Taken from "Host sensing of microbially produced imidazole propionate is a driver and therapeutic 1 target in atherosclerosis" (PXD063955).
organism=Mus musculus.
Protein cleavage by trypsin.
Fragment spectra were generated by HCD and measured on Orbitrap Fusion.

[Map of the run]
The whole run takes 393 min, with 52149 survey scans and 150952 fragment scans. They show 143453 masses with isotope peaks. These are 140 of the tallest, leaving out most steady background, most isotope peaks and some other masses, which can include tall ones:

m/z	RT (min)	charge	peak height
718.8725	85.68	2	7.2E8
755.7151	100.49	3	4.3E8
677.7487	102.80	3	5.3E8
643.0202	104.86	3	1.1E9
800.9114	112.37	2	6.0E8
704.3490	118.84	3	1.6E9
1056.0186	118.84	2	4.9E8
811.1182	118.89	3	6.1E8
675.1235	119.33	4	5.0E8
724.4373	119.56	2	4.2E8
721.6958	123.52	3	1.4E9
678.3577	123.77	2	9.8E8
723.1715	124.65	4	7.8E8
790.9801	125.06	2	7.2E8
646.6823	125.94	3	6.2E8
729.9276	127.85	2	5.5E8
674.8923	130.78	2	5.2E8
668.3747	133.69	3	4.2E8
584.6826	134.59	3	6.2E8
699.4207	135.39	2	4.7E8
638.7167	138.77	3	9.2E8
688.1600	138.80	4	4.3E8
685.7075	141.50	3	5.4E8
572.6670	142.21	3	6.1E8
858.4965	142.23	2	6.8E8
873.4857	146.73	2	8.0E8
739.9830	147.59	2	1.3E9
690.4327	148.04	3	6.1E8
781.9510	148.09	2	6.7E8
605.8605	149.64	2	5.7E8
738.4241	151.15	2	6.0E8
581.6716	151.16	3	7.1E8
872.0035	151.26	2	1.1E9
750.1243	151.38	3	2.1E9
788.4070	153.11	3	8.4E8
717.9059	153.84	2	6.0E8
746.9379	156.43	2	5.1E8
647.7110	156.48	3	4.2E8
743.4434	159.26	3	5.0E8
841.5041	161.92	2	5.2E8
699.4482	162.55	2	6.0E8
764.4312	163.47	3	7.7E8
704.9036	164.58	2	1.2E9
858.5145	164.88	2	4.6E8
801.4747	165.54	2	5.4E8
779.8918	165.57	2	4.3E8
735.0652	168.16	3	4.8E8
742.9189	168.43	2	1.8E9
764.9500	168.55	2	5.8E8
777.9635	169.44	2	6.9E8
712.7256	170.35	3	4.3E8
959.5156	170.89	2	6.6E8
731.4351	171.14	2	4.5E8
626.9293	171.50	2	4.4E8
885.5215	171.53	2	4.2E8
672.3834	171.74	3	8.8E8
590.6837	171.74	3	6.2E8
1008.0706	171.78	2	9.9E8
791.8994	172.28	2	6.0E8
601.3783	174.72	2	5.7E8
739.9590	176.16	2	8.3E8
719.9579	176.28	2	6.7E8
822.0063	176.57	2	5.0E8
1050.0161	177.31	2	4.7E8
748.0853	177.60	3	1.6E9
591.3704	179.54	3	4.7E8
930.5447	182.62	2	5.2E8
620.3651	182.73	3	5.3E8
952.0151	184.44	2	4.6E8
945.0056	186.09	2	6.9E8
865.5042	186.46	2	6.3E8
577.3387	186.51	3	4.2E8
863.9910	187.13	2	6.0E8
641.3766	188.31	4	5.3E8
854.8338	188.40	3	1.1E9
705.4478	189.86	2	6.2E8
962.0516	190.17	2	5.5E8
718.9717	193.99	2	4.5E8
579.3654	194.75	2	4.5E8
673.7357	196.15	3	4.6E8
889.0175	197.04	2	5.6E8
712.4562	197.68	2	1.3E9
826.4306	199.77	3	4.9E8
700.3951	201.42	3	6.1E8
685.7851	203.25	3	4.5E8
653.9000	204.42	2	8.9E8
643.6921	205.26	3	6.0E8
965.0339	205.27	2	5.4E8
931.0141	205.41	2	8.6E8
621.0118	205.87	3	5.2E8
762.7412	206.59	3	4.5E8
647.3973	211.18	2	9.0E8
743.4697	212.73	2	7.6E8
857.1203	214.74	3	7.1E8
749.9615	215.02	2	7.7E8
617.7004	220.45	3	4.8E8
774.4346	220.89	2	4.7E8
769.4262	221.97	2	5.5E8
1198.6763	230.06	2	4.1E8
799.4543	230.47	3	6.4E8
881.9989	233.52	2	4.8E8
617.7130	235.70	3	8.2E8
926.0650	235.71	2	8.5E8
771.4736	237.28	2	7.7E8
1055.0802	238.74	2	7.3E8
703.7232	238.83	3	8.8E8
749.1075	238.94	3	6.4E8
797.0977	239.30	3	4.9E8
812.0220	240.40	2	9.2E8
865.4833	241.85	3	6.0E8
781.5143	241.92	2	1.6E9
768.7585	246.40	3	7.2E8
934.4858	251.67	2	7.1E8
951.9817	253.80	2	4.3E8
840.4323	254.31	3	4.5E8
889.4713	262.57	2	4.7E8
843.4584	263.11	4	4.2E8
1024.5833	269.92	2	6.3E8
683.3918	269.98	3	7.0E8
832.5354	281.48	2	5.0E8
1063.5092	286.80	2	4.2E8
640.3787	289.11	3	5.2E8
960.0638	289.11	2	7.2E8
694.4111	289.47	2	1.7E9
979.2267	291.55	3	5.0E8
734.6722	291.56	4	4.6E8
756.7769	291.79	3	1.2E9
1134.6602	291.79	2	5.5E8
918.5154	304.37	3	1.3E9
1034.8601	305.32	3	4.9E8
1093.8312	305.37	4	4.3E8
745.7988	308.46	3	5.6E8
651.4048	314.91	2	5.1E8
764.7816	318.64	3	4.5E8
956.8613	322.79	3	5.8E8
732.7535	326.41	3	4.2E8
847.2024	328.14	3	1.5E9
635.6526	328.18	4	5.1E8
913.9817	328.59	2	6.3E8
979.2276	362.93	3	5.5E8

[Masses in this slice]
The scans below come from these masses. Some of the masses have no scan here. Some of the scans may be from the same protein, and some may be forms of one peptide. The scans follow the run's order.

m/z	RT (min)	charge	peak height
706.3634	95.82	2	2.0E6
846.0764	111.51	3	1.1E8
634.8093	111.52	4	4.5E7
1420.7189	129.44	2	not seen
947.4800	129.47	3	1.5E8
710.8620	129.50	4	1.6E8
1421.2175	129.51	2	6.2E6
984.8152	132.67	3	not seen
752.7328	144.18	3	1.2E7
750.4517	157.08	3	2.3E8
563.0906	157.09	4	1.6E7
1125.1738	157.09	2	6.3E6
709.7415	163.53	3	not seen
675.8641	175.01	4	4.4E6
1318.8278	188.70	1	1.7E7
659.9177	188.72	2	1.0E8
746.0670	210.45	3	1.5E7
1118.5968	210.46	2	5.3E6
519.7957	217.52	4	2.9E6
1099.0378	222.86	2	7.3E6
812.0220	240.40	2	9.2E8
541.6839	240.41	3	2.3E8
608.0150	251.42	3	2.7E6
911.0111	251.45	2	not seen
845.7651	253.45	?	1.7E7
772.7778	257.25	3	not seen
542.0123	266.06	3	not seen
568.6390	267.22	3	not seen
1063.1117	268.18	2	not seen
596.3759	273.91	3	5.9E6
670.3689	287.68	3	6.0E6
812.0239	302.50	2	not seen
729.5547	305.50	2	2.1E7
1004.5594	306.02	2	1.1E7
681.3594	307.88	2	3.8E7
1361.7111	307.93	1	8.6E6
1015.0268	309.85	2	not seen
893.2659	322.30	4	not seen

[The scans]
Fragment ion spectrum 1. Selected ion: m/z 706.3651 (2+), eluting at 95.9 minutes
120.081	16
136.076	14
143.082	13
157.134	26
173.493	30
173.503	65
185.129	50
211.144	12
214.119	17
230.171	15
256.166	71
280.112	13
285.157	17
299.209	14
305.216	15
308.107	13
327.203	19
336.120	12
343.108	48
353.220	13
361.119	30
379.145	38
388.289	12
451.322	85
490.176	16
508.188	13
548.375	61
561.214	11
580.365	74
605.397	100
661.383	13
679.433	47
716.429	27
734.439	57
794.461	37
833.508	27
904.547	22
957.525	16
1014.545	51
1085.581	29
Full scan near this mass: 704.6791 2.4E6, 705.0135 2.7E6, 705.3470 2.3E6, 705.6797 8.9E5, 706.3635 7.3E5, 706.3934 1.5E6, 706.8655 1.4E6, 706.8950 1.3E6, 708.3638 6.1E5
Fragment ions:
120.08 → imm F
280.11 → int C(+57.02)F-CO
305.22 → tag ion
308.11 → int C(+57.02)F
343.11 → b3-H2O
361.12 → b3
379.15 → int AC(+57.02)F
451.32 → y1
490.18 → b4-H2O
508.19 → b4
548.38 → y2
561.21 → b5-H2O
605.40 → y3
716.43 → y4-H2O
734.44 → y4
833.51 → y5
904.55 → y6
Proposed peptide: EAC(+57.02)FAVEGPK(+304.21) 99%
From: Albumin (ALB, P02769, Bos taurus), a common contaminant

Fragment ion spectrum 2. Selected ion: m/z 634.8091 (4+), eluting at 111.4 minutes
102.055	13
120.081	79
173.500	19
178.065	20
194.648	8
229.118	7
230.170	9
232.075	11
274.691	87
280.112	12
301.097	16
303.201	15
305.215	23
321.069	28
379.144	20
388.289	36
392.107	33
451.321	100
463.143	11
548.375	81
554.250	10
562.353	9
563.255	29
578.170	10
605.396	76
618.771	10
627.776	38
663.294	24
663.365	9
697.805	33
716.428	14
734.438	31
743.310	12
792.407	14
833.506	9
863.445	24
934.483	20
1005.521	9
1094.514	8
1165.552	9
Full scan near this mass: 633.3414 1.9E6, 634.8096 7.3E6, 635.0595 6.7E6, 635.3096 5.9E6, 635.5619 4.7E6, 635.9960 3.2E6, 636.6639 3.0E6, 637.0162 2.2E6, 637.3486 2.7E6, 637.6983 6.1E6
Compared with scan 1, the neutral mass is about 1124.49 Da heavier. The peaks in common include that scan's y1, y2, y3, y4 and y5.
Fragment ions:
102.06 → imm E
120.08 → imm F
229.12 → int VE
232.08 → int C(+57.02)A
274.69 → y2^2
303.20 → y3^2
305.22 → tag ion
321.07 → b2
379.14 → int AC(+57.02)F
392.11 → b3
451.32 → y1
463.14 → b4
548.38 → y2
554.25 → b7-H2O^2
562.35 → int K(+304.21)E
563.26 → b7^2
578.17 → b5
605.40 → y3
618.77 → b8-H2O^2
627.78 → b8^2
663.29 → b9^2
663.37 → int DDK(+304.21)
716.43 → y4-H2O
734.44 → y4
743.31 → b10^2
792.41 → int DDK(+304.21)E
833.51 → y5
Proposed peptide: C(+57.02)C(+57.02)AADDK(+304.21)EAC(+57.02)FAVEGPK(+304.21) 99%
From: Albumin (ALB, P02769, Bos taurus), a common contaminant

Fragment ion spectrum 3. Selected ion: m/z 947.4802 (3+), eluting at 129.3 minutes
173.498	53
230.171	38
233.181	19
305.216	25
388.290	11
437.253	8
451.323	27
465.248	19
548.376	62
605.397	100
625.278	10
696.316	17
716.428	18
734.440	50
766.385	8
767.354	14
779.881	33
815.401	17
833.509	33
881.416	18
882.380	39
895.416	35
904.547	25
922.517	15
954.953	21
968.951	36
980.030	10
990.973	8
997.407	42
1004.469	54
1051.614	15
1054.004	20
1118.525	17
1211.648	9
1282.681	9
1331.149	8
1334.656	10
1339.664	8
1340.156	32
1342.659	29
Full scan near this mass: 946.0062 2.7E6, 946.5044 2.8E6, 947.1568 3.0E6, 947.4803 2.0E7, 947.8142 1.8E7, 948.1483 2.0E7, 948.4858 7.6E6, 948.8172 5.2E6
Compared with scan 2, this peptide measures about 304.21 Da heavier. Shared peaks include that scan's y1, y2, y3, y4 and y5. Shifted by that mass, divided by the ion's charge: scan 2's b2 to 625.28, b3 to 696.32, b4 to 767.35, b5 to 882.38, b8^2 to 779.88.
Fragment ions:
305.22 → tag ion
437.25 → a1
451.32 → y1
465.25 → b1
548.38 → y2
605.40 → y3
625.28 → b2
696.32 → b3
716.43 → y4-H2O
734.44 → y4
767.35 → b4
779.88 → b8^2
815.40 → b9^2
833.51 → y5
882.38 → b5
895.42 → b10^2
904.55 → y6
922.52 → y11^2
968.95 → b11^2
980.03 → y12^2
997.41 → b6
1004.47 → b12^2
1051.61 → y7
1054.00 → b13^2
1118.53 → b14^2
1211.65 → y8
1282.68 → y9
Proposed peptide: (+304.21)-C(+57.02)C(+57.02)AADDK(+304.21)EAC(+57.02)FAVEGPK(+304.21) 99%
From: Albumin (ALB, P02769, Bos taurus), a common contaminant

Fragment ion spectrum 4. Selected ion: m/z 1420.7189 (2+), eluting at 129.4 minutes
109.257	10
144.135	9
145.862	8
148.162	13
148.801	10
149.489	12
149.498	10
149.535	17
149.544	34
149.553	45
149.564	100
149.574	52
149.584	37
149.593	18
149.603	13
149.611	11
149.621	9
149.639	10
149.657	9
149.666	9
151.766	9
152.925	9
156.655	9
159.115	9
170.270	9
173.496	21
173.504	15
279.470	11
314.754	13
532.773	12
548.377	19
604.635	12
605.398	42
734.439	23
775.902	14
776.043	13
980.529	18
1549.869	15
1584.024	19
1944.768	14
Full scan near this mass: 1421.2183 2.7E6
The same neutral mass as scan 3, at another charge and at about the same time. Recurring here: scan 3's y2, y3 and y4.
Fragment ions:
548.38 → y2
605.40 → y3
734.44 → y4
Proposed peptide: (+304.21)-C(+57.02)C(+57.02)AADDK(+304.21)EAC(+57.02)FAVEGPK(+304.21) 60%
From: Albumin (ALB, P02769, Bos taurus), a common contaminant, if the peptide is right

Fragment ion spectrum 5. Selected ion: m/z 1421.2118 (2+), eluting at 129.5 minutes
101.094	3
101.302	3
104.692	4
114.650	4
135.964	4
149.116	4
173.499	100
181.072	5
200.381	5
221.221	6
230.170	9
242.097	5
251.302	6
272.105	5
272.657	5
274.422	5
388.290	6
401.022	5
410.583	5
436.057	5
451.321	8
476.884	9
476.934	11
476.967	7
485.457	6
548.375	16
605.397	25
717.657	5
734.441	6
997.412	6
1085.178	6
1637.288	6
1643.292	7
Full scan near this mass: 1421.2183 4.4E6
Fragment ions:
451.32 → y1
548.38 → y2
605.40 → y3
734.44 → y4
997.41 → b6
Proposed peptide: (+304.21)-C(+57.02)C(+57.02)AADDK(+304.21)EAC(+57.02)FAVEGPK(+304.21) via the M+1 peak 90%
From: Albumin (ALB, P02769, Bos taurus), a common contaminant

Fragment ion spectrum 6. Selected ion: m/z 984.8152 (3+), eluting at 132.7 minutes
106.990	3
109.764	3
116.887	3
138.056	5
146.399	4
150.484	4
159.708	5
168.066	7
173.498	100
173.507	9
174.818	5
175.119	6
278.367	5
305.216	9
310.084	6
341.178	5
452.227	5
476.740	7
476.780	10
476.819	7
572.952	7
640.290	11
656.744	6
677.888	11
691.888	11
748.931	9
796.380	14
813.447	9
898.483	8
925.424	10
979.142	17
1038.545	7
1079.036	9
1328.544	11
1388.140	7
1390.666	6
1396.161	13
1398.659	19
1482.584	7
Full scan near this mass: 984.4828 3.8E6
Fragment ions:
175.12 → y1
305.22 → tag ion
452.23 → y3
640.29 → y5
691.89 → b6^2
796.38 → y7
898.48 → b10^2
925.42 → y8
Proposed peptide: (+304.21)-EK(+304.21)LNEC(+57.02)LEGNC(+57.02)AEGVGMNYR via the M+1 peak 65%; else (+304.21)-EK(+304.21)LNEC(+57.02)LEGN(+0.98)C(+57.02)AEGVGMNYR 20%
Deamidation and a 13C precursor both add about 1 Da.
From: Prothrombin (F2, P00735, Bos taurus), a common contaminant

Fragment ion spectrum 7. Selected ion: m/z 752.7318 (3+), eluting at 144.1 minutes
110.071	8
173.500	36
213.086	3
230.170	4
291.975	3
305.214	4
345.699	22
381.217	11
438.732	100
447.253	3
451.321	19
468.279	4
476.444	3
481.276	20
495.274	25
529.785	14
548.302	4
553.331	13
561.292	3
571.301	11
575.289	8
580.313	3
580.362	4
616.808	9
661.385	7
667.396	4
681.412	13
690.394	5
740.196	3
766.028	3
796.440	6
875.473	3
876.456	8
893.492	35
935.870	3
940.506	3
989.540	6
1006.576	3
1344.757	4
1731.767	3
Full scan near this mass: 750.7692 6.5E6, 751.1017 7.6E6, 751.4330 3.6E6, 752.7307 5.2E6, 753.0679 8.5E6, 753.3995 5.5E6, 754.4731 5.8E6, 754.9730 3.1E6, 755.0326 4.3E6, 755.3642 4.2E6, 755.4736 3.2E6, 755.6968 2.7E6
Fragment ions:
110.07 → imm H
213.09 → int PD
305.21 → tag ion
345.70 → b3^2
381.22 → b4^2
438.73 → b5^2
447.25 → y5^2
451.32 → y1
495.27 → b6^2
553.33 → b2
575.29 → b7^2
580.36 → y2
616.81 → b8-H2O^2
681.41 → y3
690.39 → b3
796.44 → y4
876.46 → b5
893.49 → y5
989.54 → b6
1006.58 → y6
Proposed peptide: (+304.21)-TFHADIC(+57.02)TLPDTEK(+304.21) 99%
From: Albumin (ALB, P02769, Bos taurus), a common contaminant

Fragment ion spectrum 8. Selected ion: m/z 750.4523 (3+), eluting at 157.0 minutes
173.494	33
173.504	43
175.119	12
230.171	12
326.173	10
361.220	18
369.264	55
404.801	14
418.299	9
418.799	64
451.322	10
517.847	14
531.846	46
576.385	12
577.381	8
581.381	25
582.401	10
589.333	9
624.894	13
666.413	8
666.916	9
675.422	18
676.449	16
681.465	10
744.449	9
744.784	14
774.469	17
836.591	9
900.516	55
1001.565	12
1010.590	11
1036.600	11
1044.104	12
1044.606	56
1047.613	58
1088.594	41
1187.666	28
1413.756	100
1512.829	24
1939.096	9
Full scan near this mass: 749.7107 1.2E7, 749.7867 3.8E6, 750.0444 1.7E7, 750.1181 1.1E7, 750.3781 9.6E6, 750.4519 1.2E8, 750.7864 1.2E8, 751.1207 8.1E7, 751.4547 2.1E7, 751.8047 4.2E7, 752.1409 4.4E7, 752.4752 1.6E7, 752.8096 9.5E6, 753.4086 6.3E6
Fragment ions:
175.12 → y1
326.17 → int VPQ(+0.98)
361.22 → y3
369.26 → b1^2
418.80 → b2^2
531.85 → b4^2
581.38 → b5^2
589.33 → y5
624.89 → b6^2
666.41 → b7-H2O^2
666.92 → b7-H2O^2 isotope
675.42 → b7^2
744.45 → precursor-H2O^3
744.78 → precursor-NH3^3
774.47 → b9^2
836.59 → b2
900.52 → y8
1001.57 → y9
1088.59 → y10
1187.67 → y11
1413.76 → y13
1512.83 → y14
Proposed peptide: (+304.21)-K(+304.21)VPQ(+0.98)VSTPTLVEVSR 98%
From: Albumin (ALB, P02769, Bos taurus), a common contaminant

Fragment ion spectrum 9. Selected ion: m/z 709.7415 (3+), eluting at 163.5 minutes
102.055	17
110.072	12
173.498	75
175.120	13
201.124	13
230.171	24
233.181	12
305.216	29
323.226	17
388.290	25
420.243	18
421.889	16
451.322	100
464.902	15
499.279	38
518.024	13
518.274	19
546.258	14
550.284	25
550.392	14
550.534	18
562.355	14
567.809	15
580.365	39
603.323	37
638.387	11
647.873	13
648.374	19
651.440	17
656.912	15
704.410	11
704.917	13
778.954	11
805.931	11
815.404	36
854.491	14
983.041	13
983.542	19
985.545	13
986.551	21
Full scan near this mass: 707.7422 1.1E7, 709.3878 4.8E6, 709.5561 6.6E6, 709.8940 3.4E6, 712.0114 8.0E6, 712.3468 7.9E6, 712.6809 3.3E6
Fragment ions:
175.12 → y1
305.22 → tag ion
420.24 → b1
603.32 → y5
656.91 → b6^2
815.40 → y7
854.49 → y12^2
Proposed peptide: (+304.21)-DLFSLK(+304.21)PDQSNVR 90%
From: Solute carrier family 12 member 7 (Slc12a7, Q9WVL3)

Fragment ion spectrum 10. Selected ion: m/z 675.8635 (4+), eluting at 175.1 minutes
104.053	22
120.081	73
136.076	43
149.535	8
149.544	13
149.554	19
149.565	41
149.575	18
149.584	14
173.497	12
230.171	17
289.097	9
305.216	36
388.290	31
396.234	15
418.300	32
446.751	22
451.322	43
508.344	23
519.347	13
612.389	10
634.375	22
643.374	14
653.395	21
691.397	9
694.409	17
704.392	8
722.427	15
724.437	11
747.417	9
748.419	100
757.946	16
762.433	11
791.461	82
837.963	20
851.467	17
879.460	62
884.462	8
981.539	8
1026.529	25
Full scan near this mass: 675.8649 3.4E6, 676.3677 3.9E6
Fragment ions:
104.05 → imm M
120.08 → imm F
136.08 → imm Y
289.10 → int C(+57.02)AG
305.22 → tag ion
396.23 → y5^2
418.30 → b1
451.32 → y1
508.34 → y2
519.35 → b2
612.39 → y6^2
634.38 → b3
653.40 → int GYK(+304.21)
694.41 → y4
722.43 → y8^2
724.44 → int AGYK(+304.21)
748.42 → b4
757.95 → y9^2
791.46 → y5
837.96 → y10^2
851.47 → a5
879.46 → b5
1026.53 → b6
Proposed peptide: (+304.21)-ITDNMFC(+57.02)AGYK(+304.21)PGEGK(+304.21) 99%
From: Prothrombin (F2, P00735, Bos taurus), a common contaminant

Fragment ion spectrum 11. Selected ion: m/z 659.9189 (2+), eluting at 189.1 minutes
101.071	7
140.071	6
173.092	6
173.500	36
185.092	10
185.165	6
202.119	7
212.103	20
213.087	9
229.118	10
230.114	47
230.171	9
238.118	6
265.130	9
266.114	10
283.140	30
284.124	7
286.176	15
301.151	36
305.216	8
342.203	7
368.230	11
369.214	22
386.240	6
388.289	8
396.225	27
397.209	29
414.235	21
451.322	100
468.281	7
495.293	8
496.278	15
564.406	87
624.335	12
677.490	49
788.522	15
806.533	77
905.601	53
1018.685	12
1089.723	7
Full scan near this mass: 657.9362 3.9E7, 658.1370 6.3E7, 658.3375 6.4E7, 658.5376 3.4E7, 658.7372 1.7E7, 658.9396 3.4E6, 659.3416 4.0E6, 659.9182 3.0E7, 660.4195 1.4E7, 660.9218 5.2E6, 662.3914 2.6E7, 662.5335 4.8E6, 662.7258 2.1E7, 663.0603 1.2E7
Fragment ions:
101.07 → a1
173.09 → int TA
202.12 → a2
212.10 → b2-H2O
213.09 → b2-NH3
229.12 → int VE
230.11 → b2
283.14 → b3-H2O
284.12 → b3-NH3
286.18 → int TAL
301.15 → b3
305.22 → tag ion
342.20 → int LVE
386.24 → a4
396.23 → b4-H2O
397.21 → b4-NH3
414.24 → b4
451.32 → y1
495.29 → b5-H2O
496.28 → b5-NH3
564.41 → y2
624.34 → b6-H2O
677.49 → y3
788.52 → y4-H2O
806.53 → y4
905.60 → y5
1018.69 → y6
1089.72 → y7
Proposed peptide: QTALVELLK(+304.21) 99%
From: Albumin (ALB, P02769, Bos taurus), a common contaminant

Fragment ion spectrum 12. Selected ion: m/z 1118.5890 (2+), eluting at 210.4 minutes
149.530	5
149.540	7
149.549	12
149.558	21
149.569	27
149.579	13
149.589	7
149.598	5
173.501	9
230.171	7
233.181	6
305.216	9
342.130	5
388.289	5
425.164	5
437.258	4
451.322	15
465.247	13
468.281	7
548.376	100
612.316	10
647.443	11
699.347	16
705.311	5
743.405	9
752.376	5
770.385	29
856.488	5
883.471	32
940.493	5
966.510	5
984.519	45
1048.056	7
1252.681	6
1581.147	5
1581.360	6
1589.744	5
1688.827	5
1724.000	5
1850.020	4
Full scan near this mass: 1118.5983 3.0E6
Fragment ions:
305.22 → tag ion
342.13 → int PDE
451.32 → y1
465.25 → b1
548.38 → y2
612.32 → b2
647.44 → y3
699.35 → b3
705.31 → int PDETYV
752.38 → b4-H2O
770.39 → b4
883.47 → b5
966.51 → b6-H2O
984.52 → b6
1252.68 → y8
1589.74 → b11
1688.83 → b12
Proposed peptide: (+304.21)-C(+57.02)FSALTPDETYVPK(+304.21) 99%
From: Albumin (ALB, P02769, Bos taurus), a common contaminant

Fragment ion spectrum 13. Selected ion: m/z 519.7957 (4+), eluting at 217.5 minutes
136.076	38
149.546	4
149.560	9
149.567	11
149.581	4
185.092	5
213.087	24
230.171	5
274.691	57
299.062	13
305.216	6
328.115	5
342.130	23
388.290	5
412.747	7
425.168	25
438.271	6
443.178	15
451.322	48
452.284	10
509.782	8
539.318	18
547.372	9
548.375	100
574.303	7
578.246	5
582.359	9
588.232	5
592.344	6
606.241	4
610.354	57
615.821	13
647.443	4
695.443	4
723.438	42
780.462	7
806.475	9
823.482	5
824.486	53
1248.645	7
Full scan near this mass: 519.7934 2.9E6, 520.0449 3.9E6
Against scan 12, this peptide measures about 160.01 Da lighter. Shared peaks include scan 12's y1, y2 and y3.
Fragment ions:
136.08 → imm Y
185.09 → int PD-CO
213.09 → int PD
274.69 → y2^2
305.22 → tag ion
342.13 → int PDE
443.18 → int TPDE
451.32 → y1
452.28 → b1
539.32 → b2
548.38 → y2
582.36 → a3
592.34 → b3-H2O
606.24 → int PDETY
610.35 → b3
647.44 → y3
695.44 → a4
723.44 → b4
806.48 → b5-H2O
824.49 → b5
1248.65 → b9-H2O
Proposed peptide: (+304.21)-FSALTPDETYVPK(+304.21) 99%
From: Albumin (ALB, P02769, Bos taurus), a common contaminant

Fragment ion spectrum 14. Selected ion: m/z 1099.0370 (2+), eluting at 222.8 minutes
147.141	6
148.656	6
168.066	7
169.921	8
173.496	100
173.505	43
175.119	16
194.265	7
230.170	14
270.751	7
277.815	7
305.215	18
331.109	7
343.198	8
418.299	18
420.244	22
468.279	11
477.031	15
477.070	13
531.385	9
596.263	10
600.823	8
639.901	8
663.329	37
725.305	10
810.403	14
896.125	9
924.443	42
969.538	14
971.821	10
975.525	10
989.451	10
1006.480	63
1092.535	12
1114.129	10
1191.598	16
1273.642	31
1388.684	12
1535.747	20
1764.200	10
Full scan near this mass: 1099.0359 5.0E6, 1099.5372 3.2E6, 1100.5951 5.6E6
Fragment ions:
175.12 → y1
305.22 → tag ion
420.24 → b1
596.26 → y4
663.33 → b3
725.31 → y5
810.40 → b4
924.44 → b5
989.45 → y8-NH3
1006.48 → y8
1092.54 → b7
1191.60 → b8
1273.64 → y11
Proposed peptide: (+304.21)-DQDFNPAVPLAENFC(+57.02)R 99%
From: Prothrombin (F2, P00735, Bos taurus), a common contaminant

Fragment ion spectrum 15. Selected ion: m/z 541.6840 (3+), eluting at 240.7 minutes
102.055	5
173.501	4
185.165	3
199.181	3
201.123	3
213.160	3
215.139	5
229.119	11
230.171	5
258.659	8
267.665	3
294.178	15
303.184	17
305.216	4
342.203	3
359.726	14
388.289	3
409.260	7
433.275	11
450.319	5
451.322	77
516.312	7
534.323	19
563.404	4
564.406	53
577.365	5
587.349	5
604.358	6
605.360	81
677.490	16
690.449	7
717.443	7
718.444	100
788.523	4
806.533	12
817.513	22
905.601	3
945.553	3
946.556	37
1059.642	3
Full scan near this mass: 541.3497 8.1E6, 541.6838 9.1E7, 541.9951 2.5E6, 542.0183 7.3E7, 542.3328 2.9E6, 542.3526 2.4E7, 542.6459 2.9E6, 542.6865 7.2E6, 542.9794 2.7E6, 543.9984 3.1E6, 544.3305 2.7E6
Compared with scan 11, this peptide measures about 304.21 Da heavier. Recurring here: scan 11's y1, y2, y3, y4 and y5. Moved by the same mass: scan 11's b2 to 534.32, b3 to 605.36, b4 to 718.44.
Fragment ions:
102.06 → imm E
185.17 → int LV-CO
201.12 → int VE-CO
213.16 → int LV
229.12 → int VE
305.22 → tag ion
342.20 → int LVE
433.28 → b1
451.32 → y1
516.31 → b2-H2O
534.32 → b2
564.41 → y2
577.37 → a3
587.35 → b3-H2O
605.36 → b3
677.49 → y3
690.45 → a4
718.44 → b4
788.52 → y4-H2O
806.53 → y4
817.51 → b5
905.60 → y5
946.56 → b6
1059.64 → b7
Proposed peptide: (+304.21)-QTALVELLK(+304.21) 99%
From: Albumin (ALB, P02769, Bos taurus), a common contaminant

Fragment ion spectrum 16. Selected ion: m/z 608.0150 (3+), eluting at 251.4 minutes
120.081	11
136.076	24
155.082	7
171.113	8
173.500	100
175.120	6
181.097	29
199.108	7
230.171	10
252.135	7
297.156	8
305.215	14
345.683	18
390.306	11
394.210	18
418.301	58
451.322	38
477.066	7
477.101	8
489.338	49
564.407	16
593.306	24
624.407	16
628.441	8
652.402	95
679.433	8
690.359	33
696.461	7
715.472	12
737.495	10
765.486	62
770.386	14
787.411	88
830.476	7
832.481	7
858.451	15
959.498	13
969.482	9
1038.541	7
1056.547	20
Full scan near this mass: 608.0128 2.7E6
Fragment ions:
120.08 → imm F
136.08 → imm Y
171.11 → int PT-CO
175.12 → y1
181.10 → int PT-H2O
199.11 → int PT
297.16 → y5^2
305.22 → tag ion
345.68 → y6^2
390.31 → a1
394.21 → y7^2
418.30 → b1
489.34 → b2
593.31 → y5
624.41 → a3
652.40 → b3
690.36 → y6
737.50 → a4
765.49 → b4
770.39 → y7-NH3
787.41 → y7
858.45 → y8
959.50 → y9
1038.54 → y10-H2O
1056.55 → y10
Proposed peptide: (+304.21)-LAYLPTAPPPFSSR via the M+1 peak 99%
From: Nuclear receptor corepressor 2 (Ncor2, Q9WU42)

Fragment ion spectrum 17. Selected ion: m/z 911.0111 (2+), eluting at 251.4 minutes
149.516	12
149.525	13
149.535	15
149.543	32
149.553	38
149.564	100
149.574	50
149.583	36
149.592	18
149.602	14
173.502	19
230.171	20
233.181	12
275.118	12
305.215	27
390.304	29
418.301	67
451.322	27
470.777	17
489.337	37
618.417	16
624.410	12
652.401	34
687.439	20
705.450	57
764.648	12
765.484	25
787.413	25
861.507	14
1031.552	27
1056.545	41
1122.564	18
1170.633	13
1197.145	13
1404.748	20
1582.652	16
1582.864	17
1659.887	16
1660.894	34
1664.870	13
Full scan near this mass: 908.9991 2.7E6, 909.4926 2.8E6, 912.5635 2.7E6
Fragment ions:
305.22 → tag ion
390.30 → a1
418.30 → b1
489.34 → b2
624.41 → a3
652.40 → b3
765.48 → b4
787.41 → y7
1056.55 → y10
Proposed peptide: (+304.21)-LAYLPTAPPPFSSR 55%
From: Nuclear receptor corepressor 2 (Ncor2, Q9WU42), if the peptide is right

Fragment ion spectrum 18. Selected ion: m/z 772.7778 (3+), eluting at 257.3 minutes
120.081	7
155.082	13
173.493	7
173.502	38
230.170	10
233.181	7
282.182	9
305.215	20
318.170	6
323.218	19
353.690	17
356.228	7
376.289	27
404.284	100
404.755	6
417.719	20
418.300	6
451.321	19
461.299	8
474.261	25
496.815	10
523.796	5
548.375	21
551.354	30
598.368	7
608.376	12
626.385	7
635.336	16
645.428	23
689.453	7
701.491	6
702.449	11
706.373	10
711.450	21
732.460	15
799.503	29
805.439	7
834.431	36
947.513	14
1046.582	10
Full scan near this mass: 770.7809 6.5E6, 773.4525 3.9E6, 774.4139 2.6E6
Fragment ions:
305.22 → tag ion
323.22 → y3^2
451.32 → y1
548.38 → y2
635.34 → b3
645.43 → y3
702.45 → y4
706.37 → b4
799.50 → y5
834.43 → b5
947.51 → b6
1046.58 → b7
Proposed peptide: (+304.21)-SQDAQLVLLNMPGPPK(+304.21) 99%
From: Solute carrier family 12 member 7 (Slc12a7, Q9WVL3)

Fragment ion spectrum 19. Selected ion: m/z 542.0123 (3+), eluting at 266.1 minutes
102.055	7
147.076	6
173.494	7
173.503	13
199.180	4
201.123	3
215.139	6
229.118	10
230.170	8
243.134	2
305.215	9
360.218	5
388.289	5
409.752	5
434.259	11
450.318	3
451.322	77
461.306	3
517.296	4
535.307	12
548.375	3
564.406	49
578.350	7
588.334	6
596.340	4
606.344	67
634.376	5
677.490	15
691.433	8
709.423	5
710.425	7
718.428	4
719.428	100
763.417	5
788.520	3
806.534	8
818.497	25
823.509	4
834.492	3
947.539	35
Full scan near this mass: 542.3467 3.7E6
Compared with scan 15, the neutral mass is about 0.98 Da heavier. Recurring here: that scan's y1, y2, y3 and y4. Moved by the same mass: scan 15's b1 to 434.26, b2 to 535.31, b3 to 606.34, b4 to 719.43, b5 to 818.50.
Fragment ions:
102.06 → imm E
201.12 → int VE-CO
215.14 → int EL-CO
229.12 → int VE
243.13 → int EL
305.22 → tag ion
434.26 → b1
451.32 → y1
517.30 → b2-H2O
535.31 → b2
564.41 → y2
578.35 → a3
588.33 → b3-H2O
606.34 → b3
677.49 → y3
691.43 → a4
719.43 → b4
788.52 → y4-H2O
806.53 → y4
818.50 → b5
947.54 → b6
Proposed peptide: (+304.21)-Q(+0.98)TALVELLK(+304.21) 99%
From: Albumin (ALB, P02769, Bos taurus), a common contaminant

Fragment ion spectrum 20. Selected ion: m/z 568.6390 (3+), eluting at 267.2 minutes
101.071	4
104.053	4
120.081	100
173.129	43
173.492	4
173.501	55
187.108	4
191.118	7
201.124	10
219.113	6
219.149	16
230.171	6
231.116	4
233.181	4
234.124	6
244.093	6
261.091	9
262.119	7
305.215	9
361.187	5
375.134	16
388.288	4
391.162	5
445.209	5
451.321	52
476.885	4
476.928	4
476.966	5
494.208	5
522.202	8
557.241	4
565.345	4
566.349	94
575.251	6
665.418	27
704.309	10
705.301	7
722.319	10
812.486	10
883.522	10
Fragment ions:
104.05 → imm M
120.08 → imm F
173.13 → a2
191.12 → int AF-CO
201.12 → b2
219.11 → int AF
231.12 → int VM
234.12 → int NF-CO
244.09 → int EN
261.09 → int ME
262.12 → int NF
305.22 → tag ion
361.19 → int NFV
375.13 → int MEN
391.16 → int ENF
451.32 → y1
522.20 → int MENF
557.24 → b5-H2O
566.35 → y2
575.25 → b5
665.42 → y3
704.31 → b6-H2O
722.32 → b6
812.49 → y4
883.52 → y5
Proposed peptide: TVMENFVAFVDK(+304.21) 99%
From: Albumin (ALB, P02769, Bos taurus), a common contaminant

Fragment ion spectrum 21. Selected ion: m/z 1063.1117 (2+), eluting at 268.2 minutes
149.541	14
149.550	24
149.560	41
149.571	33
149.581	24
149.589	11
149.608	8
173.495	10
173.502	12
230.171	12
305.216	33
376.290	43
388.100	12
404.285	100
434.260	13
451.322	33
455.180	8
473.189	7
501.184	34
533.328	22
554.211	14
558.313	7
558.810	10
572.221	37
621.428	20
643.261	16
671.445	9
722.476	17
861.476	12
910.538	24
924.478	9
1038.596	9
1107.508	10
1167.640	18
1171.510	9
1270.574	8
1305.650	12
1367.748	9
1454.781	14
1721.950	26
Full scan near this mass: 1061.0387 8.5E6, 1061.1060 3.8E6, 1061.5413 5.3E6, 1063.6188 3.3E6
Fragment ions:
305.22 → tag ion
376.29 → a1
404.29 → b1
451.32 → y1
621.43 → y3
671.45 → b4
722.48 → y4
861.48 → y14^2
910.54 → y6
1038.60 → y7
1167.64 → y8
1367.75 → y10
1454.78 → y11
1721.95 → y14
Proposed peptide: (+304.21)-VPGISSIEQGMTGLK(+304.21) 99%
From: YTH domain-containing family protein 3 (Ythdf3, Q8BYK6)

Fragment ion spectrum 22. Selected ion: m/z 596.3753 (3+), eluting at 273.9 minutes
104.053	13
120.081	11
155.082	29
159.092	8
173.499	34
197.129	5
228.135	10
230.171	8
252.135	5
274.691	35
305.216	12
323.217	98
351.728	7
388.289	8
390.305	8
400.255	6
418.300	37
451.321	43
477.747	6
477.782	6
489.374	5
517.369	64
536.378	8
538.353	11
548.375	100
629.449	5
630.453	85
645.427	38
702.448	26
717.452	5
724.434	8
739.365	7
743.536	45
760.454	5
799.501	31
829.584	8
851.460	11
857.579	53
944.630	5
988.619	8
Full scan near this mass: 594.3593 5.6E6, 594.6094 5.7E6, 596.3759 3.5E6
Relative to scan 18, this peptide measures about 529.21 Da lighter. Shared peaks include that scan's y1, y2, y3, y3^2, y4 and y5. Shifted by that mass: that scan's b6 to 418.30 (b1 here), b7 to 517.37 (b2 here).
Fragment ions:
104.05 → imm M
155.08 → int PG
228.14 → int LN
252.14 → int PGP
274.69 → y2^2
305.22 → tag ion
323.22 → y3^2
351.73 → y4^2
390.31 → a1
400.26 → y5^2
418.30 → b1
451.32 → y1
489.37 → a2
517.37 → b2
548.38 → y2
630.45 → b3
645.43 → y3
702.45 → y4
743.54 → b4
799.50 → y5
829.58 → a5
857.58 → b5
988.62 → b6
Proposed peptide: (+304.21)-LVLLNMPGPPK(+304.21) 99%
From: Solute carrier family 12 member 7 (Slc12a7, Q9WVL3) (or a close relative)

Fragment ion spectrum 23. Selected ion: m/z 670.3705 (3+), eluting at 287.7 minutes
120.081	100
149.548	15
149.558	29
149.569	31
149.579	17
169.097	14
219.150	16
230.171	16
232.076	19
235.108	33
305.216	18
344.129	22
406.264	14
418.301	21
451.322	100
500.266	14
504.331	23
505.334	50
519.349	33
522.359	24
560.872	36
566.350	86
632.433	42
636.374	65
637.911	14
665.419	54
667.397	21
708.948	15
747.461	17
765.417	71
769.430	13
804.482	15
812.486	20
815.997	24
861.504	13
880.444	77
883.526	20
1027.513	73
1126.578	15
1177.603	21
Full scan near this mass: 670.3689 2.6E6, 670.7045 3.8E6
Compared with scan 20, the neutral mass is about 305.19 Da heavier. The peaks in common include that scan's y1, y2, y3, y4 and y5. Moved by the same mass: scan 20's b5 to 880.44, b6 to 1027.51.
Fragment ions:
120.08 → imm F
305.22 → tag ion
406.26 → b1
451.32 → y1
505.33 → b2
566.35 → y2
636.37 → b3
665.42 → y3
765.42 → b4
812.49 → y4
880.44 → b5
883.53 → y5
1027.51 → b6
1126.58 → b7
Proposed peptide: (+304.21)-TVMEN(+0.98)FVAFVDK(+304.21) 99%
From: Albumin (ALB, P02769, Bos taurus), a common contaminant

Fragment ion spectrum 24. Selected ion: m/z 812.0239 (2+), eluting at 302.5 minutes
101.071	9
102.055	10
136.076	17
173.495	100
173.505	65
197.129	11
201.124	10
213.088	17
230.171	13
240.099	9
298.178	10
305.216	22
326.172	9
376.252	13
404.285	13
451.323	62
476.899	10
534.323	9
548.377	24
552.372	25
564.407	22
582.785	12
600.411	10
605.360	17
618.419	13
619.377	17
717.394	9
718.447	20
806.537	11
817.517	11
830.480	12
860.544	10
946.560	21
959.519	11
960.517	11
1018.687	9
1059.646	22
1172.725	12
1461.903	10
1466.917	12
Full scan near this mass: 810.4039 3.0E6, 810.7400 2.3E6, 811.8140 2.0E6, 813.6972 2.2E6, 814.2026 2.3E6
Same neutral mass as scan 15, at another charge, but 62 min later. Recurring here: that scan's b3, b4, b5, b6, b7, y1, y2 and y4.
Fragment ions:
101.07 → imm Q
102.06 → imm E
305.22 → tag ion
451.32 → y1
534.32 → b2
564.41 → y2
605.36 → b3
718.45 → b4
806.54 → y4
817.52 → b5
946.56 → b6
1018.69 → y6
1059.65 → b7
1172.73 → b8
Proposed peptide: (+304.21)-QTALVELLK(+304.21) 99%
From: Albumin (ALB, P02769, Bos taurus), a common contaminant

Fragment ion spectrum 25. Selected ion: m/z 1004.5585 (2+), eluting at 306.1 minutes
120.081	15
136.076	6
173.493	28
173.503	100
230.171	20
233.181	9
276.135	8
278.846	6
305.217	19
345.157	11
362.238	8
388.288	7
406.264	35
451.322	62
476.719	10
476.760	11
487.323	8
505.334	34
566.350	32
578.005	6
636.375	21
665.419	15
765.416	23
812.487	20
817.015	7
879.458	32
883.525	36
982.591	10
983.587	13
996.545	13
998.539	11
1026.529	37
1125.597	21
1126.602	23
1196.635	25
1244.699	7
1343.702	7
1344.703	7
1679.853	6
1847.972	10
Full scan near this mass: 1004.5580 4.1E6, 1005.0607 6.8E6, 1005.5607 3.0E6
Relative to scan 20, this peptide measures about 304.21 Da heavier. The peaks in common include that scan's y1, y2, y3, y4 and y5. Shifted by that mass: that scan's b2 to 505.33, b5 to 879.46, b6 to 1026.53.
Fragment ions:
120.08 → imm F
305.22 → tag ion
406.26 → b1
451.32 → y1
487.32 → b2-H2O
505.33 → b2
566.35 → y2
636.38 → b3
665.42 → y3
765.42 → b4
812.49 → y4
879.46 → b5
883.53 → y5
982.59 → y6
998.54 → a6
1026.53 → b6
1125.60 → b7
1126.60 → b7 isotope
1196.64 → b8
1343.70 → b9
1344.70 → b9 isotope
Proposed peptide: (+304.21)-TVMENFVAFVDK(+304.21) 99%
From: Albumin (ALB, P02769, Bos taurus), a common contaminant

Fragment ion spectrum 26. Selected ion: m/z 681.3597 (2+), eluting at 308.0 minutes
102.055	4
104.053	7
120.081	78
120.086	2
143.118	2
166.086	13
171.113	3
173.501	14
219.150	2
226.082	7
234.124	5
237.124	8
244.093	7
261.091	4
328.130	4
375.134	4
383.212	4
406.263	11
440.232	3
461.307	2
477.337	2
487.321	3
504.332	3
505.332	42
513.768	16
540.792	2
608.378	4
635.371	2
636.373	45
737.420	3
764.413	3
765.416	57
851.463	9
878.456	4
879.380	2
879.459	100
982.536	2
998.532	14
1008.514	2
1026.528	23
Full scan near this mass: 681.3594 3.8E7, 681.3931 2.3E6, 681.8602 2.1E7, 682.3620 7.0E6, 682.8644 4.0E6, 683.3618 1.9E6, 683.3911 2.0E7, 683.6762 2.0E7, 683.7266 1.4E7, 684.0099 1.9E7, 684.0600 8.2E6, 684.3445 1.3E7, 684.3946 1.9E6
Relative to scan 25, this peptide measures about 646.40 Da lighter. Recurring here: that scan's b1, b2, b3, b4, b5 and b6. Shifted by that mass: scan 25's y4 to 166.09 (y1 here), y5 to 237.12 (y2 here).
Fragment ions:
102.06 → imm E
104.05 → imm M
120.08 → imm F
143.12 → int VA-CO
166.09 → y1
171.11 → int VA
226.08 → int EN-H2O
237.12 → y2
244.09 → int EN
261.09 → int ME
375.13 → int MEN
406.26 → b1
477.34 → a2
487.32 → b2-H2O
505.33 → b2
608.38 → a3
636.37 → b3
737.42 → a4
765.42 → b4
851.46 → a5
879.46 → b5
998.53 → a6
1008.51 → b6-H2O
1026.53 → b6
Proposed peptide: (+304.21)-TVMENFVAF 99%
From: Albumin (ALB, P02769, Bos taurus), a common contaminant

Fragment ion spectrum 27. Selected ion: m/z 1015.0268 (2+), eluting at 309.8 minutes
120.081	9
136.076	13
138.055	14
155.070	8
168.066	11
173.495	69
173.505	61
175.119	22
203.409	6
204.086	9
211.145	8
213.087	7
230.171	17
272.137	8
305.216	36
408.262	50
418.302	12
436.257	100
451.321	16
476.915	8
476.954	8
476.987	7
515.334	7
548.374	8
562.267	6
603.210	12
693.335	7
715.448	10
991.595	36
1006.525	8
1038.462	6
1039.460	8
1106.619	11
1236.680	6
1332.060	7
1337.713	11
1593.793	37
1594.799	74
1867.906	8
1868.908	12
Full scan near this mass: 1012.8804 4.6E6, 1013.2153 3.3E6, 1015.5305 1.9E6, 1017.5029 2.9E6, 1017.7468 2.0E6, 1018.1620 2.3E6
Fragment ions:
136.08 → imm Y
175.12 → y1
272.14 → y2-NH3
305.22 → tag ion
408.26 → a1
436.26 → b1
515.33 → y4
603.21 → int PC(+57.02)TED
693.34 → b3
715.45 → y6
991.60 → y8
1006.53 → precursor-NH3^2
1038.46 → b6
1039.46 → b6 isotope
1106.62 → y9
1593.79 → y13
Proposed peptide: (+304.21)-MPC(+57.02)TEDYLSLILNR 99%
From: Albumin (ALB, P02769, Bos taurus), a common contaminant

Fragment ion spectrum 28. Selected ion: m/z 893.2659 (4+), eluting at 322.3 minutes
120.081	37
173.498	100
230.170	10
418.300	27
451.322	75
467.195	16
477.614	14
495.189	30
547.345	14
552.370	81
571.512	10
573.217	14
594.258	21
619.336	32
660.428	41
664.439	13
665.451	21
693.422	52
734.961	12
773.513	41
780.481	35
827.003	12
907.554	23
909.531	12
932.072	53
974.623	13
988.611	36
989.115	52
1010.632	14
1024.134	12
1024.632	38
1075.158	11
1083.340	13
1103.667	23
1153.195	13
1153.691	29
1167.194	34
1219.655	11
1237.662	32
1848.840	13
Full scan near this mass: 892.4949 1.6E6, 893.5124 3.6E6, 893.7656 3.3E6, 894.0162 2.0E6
Fragment ions:
418.30 → b1
451.32 → y1
547.35 → b2
552.37 → y2
573.22 → int PSGSED
619.34 → y9^2
660.43 → b3
665.45 → y3
734.96 → b10^2
773.51 → b4
780.48 → y4
827.00 → b12^2
909.53 → y5
932.07 → b14^2
988.61 → b15^2
989.12 → b15^2 isotope
1024.13 → b16^2
1167.19 → b19^2
1219.66 → y9-H2O
1237.66 → y9
Proposed peptide: (+304.21)-LELLPDTLLRPSPLLATGQPSGSEDLTK(+304.21) 99%
From: Nuclear receptor corepressor 2 (Ncor2, Q9WU42)

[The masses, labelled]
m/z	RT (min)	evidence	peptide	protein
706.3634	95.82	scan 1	EAC(+57.02)FAVEGPK(+304.21)	ALB of Bos taurus, a contaminant
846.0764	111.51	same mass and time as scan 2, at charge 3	C(+57.02)C(+57.02)AADDK(+304.21)EAC(+57.02)FAVEGPK(+304.21)	ALB of Bos taurus, a contaminant
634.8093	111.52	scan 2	C(+57.02)C(+57.02)AADDK(+304.21)EAC(+57.02)FAVEGPK(+304.21)	ALB of Bos taurus, a contaminant
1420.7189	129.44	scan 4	(+304.21)-C(+57.02)C(+57.02)AADDK(+304.21)EAC(+57.02)FAVEGPK(+304.21) (uncertain)	ALB of Bos taurus, a contaminant, if the peptide is right
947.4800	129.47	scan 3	(+304.21)-C(+57.02)C(+57.02)AADDK(+304.21)EAC(+57.02)FAVEGPK(+304.21)	ALB of Bos taurus, a contaminant
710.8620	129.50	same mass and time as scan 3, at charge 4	(+304.21)-C(+57.02)C(+57.02)AADDK(+304.21)EAC(+57.02)FAVEGPK(+304.21)	ALB of Bos taurus, a contaminant
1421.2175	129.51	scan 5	(+304.21)-C(+57.02)C(+57.02)AADDK(+304.21)EAC(+57.02)FAVEGPK(+304.21) via the M+1 peak	ALB of Bos taurus, a contaminant
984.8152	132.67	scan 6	(+304.21)-EK(+304.21)LNEC(+57.02)LEGNC(+57.02)AEGVGMNYR via the M+1 peak (uncertain)	F2 of Bos taurus, a contaminant
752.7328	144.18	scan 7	(+304.21)-TFHADIC(+57.02)TLPDTEK(+304.21)	ALB of Bos taurus, a contaminant
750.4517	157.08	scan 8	(+304.21)-K(+304.21)VPQ(+0.98)VSTPTLVEVSR	ALB of Bos taurus, a contaminant
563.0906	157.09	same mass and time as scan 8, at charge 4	(+304.21)-K(+304.21)VPQ(+0.98)VSTPTLVEVSR	ALB of Bos taurus, a contaminant
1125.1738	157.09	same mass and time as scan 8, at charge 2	(+304.21)-K(+304.21)VPQ(+0.98)VSTPTLVEVSR	ALB of Bos taurus, a contaminant
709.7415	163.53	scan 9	(+304.21)-DLFSLK(+304.21)PDQSNVR	Slc12a7
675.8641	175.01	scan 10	(+304.21)-ITDNMFC(+57.02)AGYK(+304.21)PGEGK(+304.21)	F2 of Bos taurus, a contaminant
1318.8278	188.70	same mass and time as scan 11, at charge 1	QTALVELLK(+304.21)	ALB of Bos taurus, a contaminant
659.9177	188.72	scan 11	QTALVELLK(+304.21)	ALB of Bos taurus, a contaminant
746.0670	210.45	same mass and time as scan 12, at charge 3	(+304.21)-C(+57.02)FSALTPDETYVPK(+304.21)	ALB of Bos taurus, a contaminant
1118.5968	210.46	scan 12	(+304.21)-C(+57.02)FSALTPDETYVPK(+304.21)	ALB of Bos taurus, a contaminant
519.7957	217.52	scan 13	(+304.21)-FSALTPDETYVPK(+304.21)	ALB of Bos taurus, a contaminant
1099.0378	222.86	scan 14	(+304.21)-DQDFNPAVPLAENFC(+57.02)R	F2 of Bos taurus, a contaminant
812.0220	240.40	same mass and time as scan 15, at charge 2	(+304.21)-QTALVELLK(+304.21)	ALB of Bos taurus, a contaminant
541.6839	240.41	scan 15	(+304.21)-QTALVELLK(+304.21)	ALB of Bos taurus, a contaminant
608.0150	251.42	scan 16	(+304.21)-LAYLPTAPPPFSSR via the M+1 peak	Ncor2
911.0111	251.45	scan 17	(+304.21)-LAYLPTAPPPFSSR (uncertain)	Ncor2, if the peptide is right
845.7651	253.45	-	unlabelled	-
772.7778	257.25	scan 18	(+304.21)-SQDAQLVLLNMPGPPK(+304.21)	Slc12a7
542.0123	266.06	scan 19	(+304.21)-Q(+0.98)TALVELLK(+304.21)	ALB of Bos taurus, a contaminant
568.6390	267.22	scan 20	TVMENFVAFVDK(+304.21)	ALB of Bos taurus, a contaminant
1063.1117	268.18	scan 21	(+304.21)-VPGISSIEQGMTGLK(+304.21)	Ythdf3
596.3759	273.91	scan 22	(+304.21)-LVLLNMPGPPK(+304.21)	Slc12a7 (or a close relative)
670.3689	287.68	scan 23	(+304.21)-TVMEN(+0.98)FVAFVDK(+304.21)	ALB of Bos taurus, a contaminant
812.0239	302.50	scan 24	(+304.21)-QTALVELLK(+304.21)	ALB of Bos taurus, a contaminant
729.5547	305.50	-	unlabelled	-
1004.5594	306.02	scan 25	(+304.21)-TVMENFVAFVDK(+304.21)	ALB of Bos taurus, a contaminant
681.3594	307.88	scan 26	(+304.21)-TVMENFVAF	ALB of Bos taurus, a contaminant
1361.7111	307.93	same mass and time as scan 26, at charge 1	(+304.21)-TVMENFVAF	ALB of Bos taurus, a contaminant
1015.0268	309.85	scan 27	(+304.21)-MPC(+57.02)TEDYLSLILNR	ALB of Bos taurus, a contaminant
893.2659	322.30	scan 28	(+304.21)-LELLPDTLLRPSPLLATGQPSGSEDLTK(+304.21)	Ncor2

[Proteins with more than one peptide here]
- Scans 1, 2, 3, 5, 7, 8, 11, 12, 13, 15, 19, 20, 23, 24, 25, 26 and 27: 10 peptides of Albumin (ALB, P02769, Bos taurus), a common contaminant. These scans cover residues 437-451, 469-482, 510-523, 531-544, 549-557 and 569-597 of its 607 residues. Scan 4 may belong here too.
- Scans 6, 10 and 14: 3 peptides of Prothrombin (F2, P00735, Bos taurus), a common contaminant. These scans cover residues 99-118, 249-264 and 547-562 of its 625 residues.
- Scans 9, 18 and 22: 3 peptides of Solute carrier family 12 member 7 (Slc12a7, Q9WVL3). These scans cover residues 1003-1015 and 1031-1046 of its 1083 residues. 1 of the peptides could also come from a close relative.
- Scans 16 and 28: 2 peptides of Nuclear receptor corepressor 2 (Ncor2, Q9WU42). These scans cover residues 110-137 and 1729-1742 of its 2472 residues. Scan 17 may belong here too.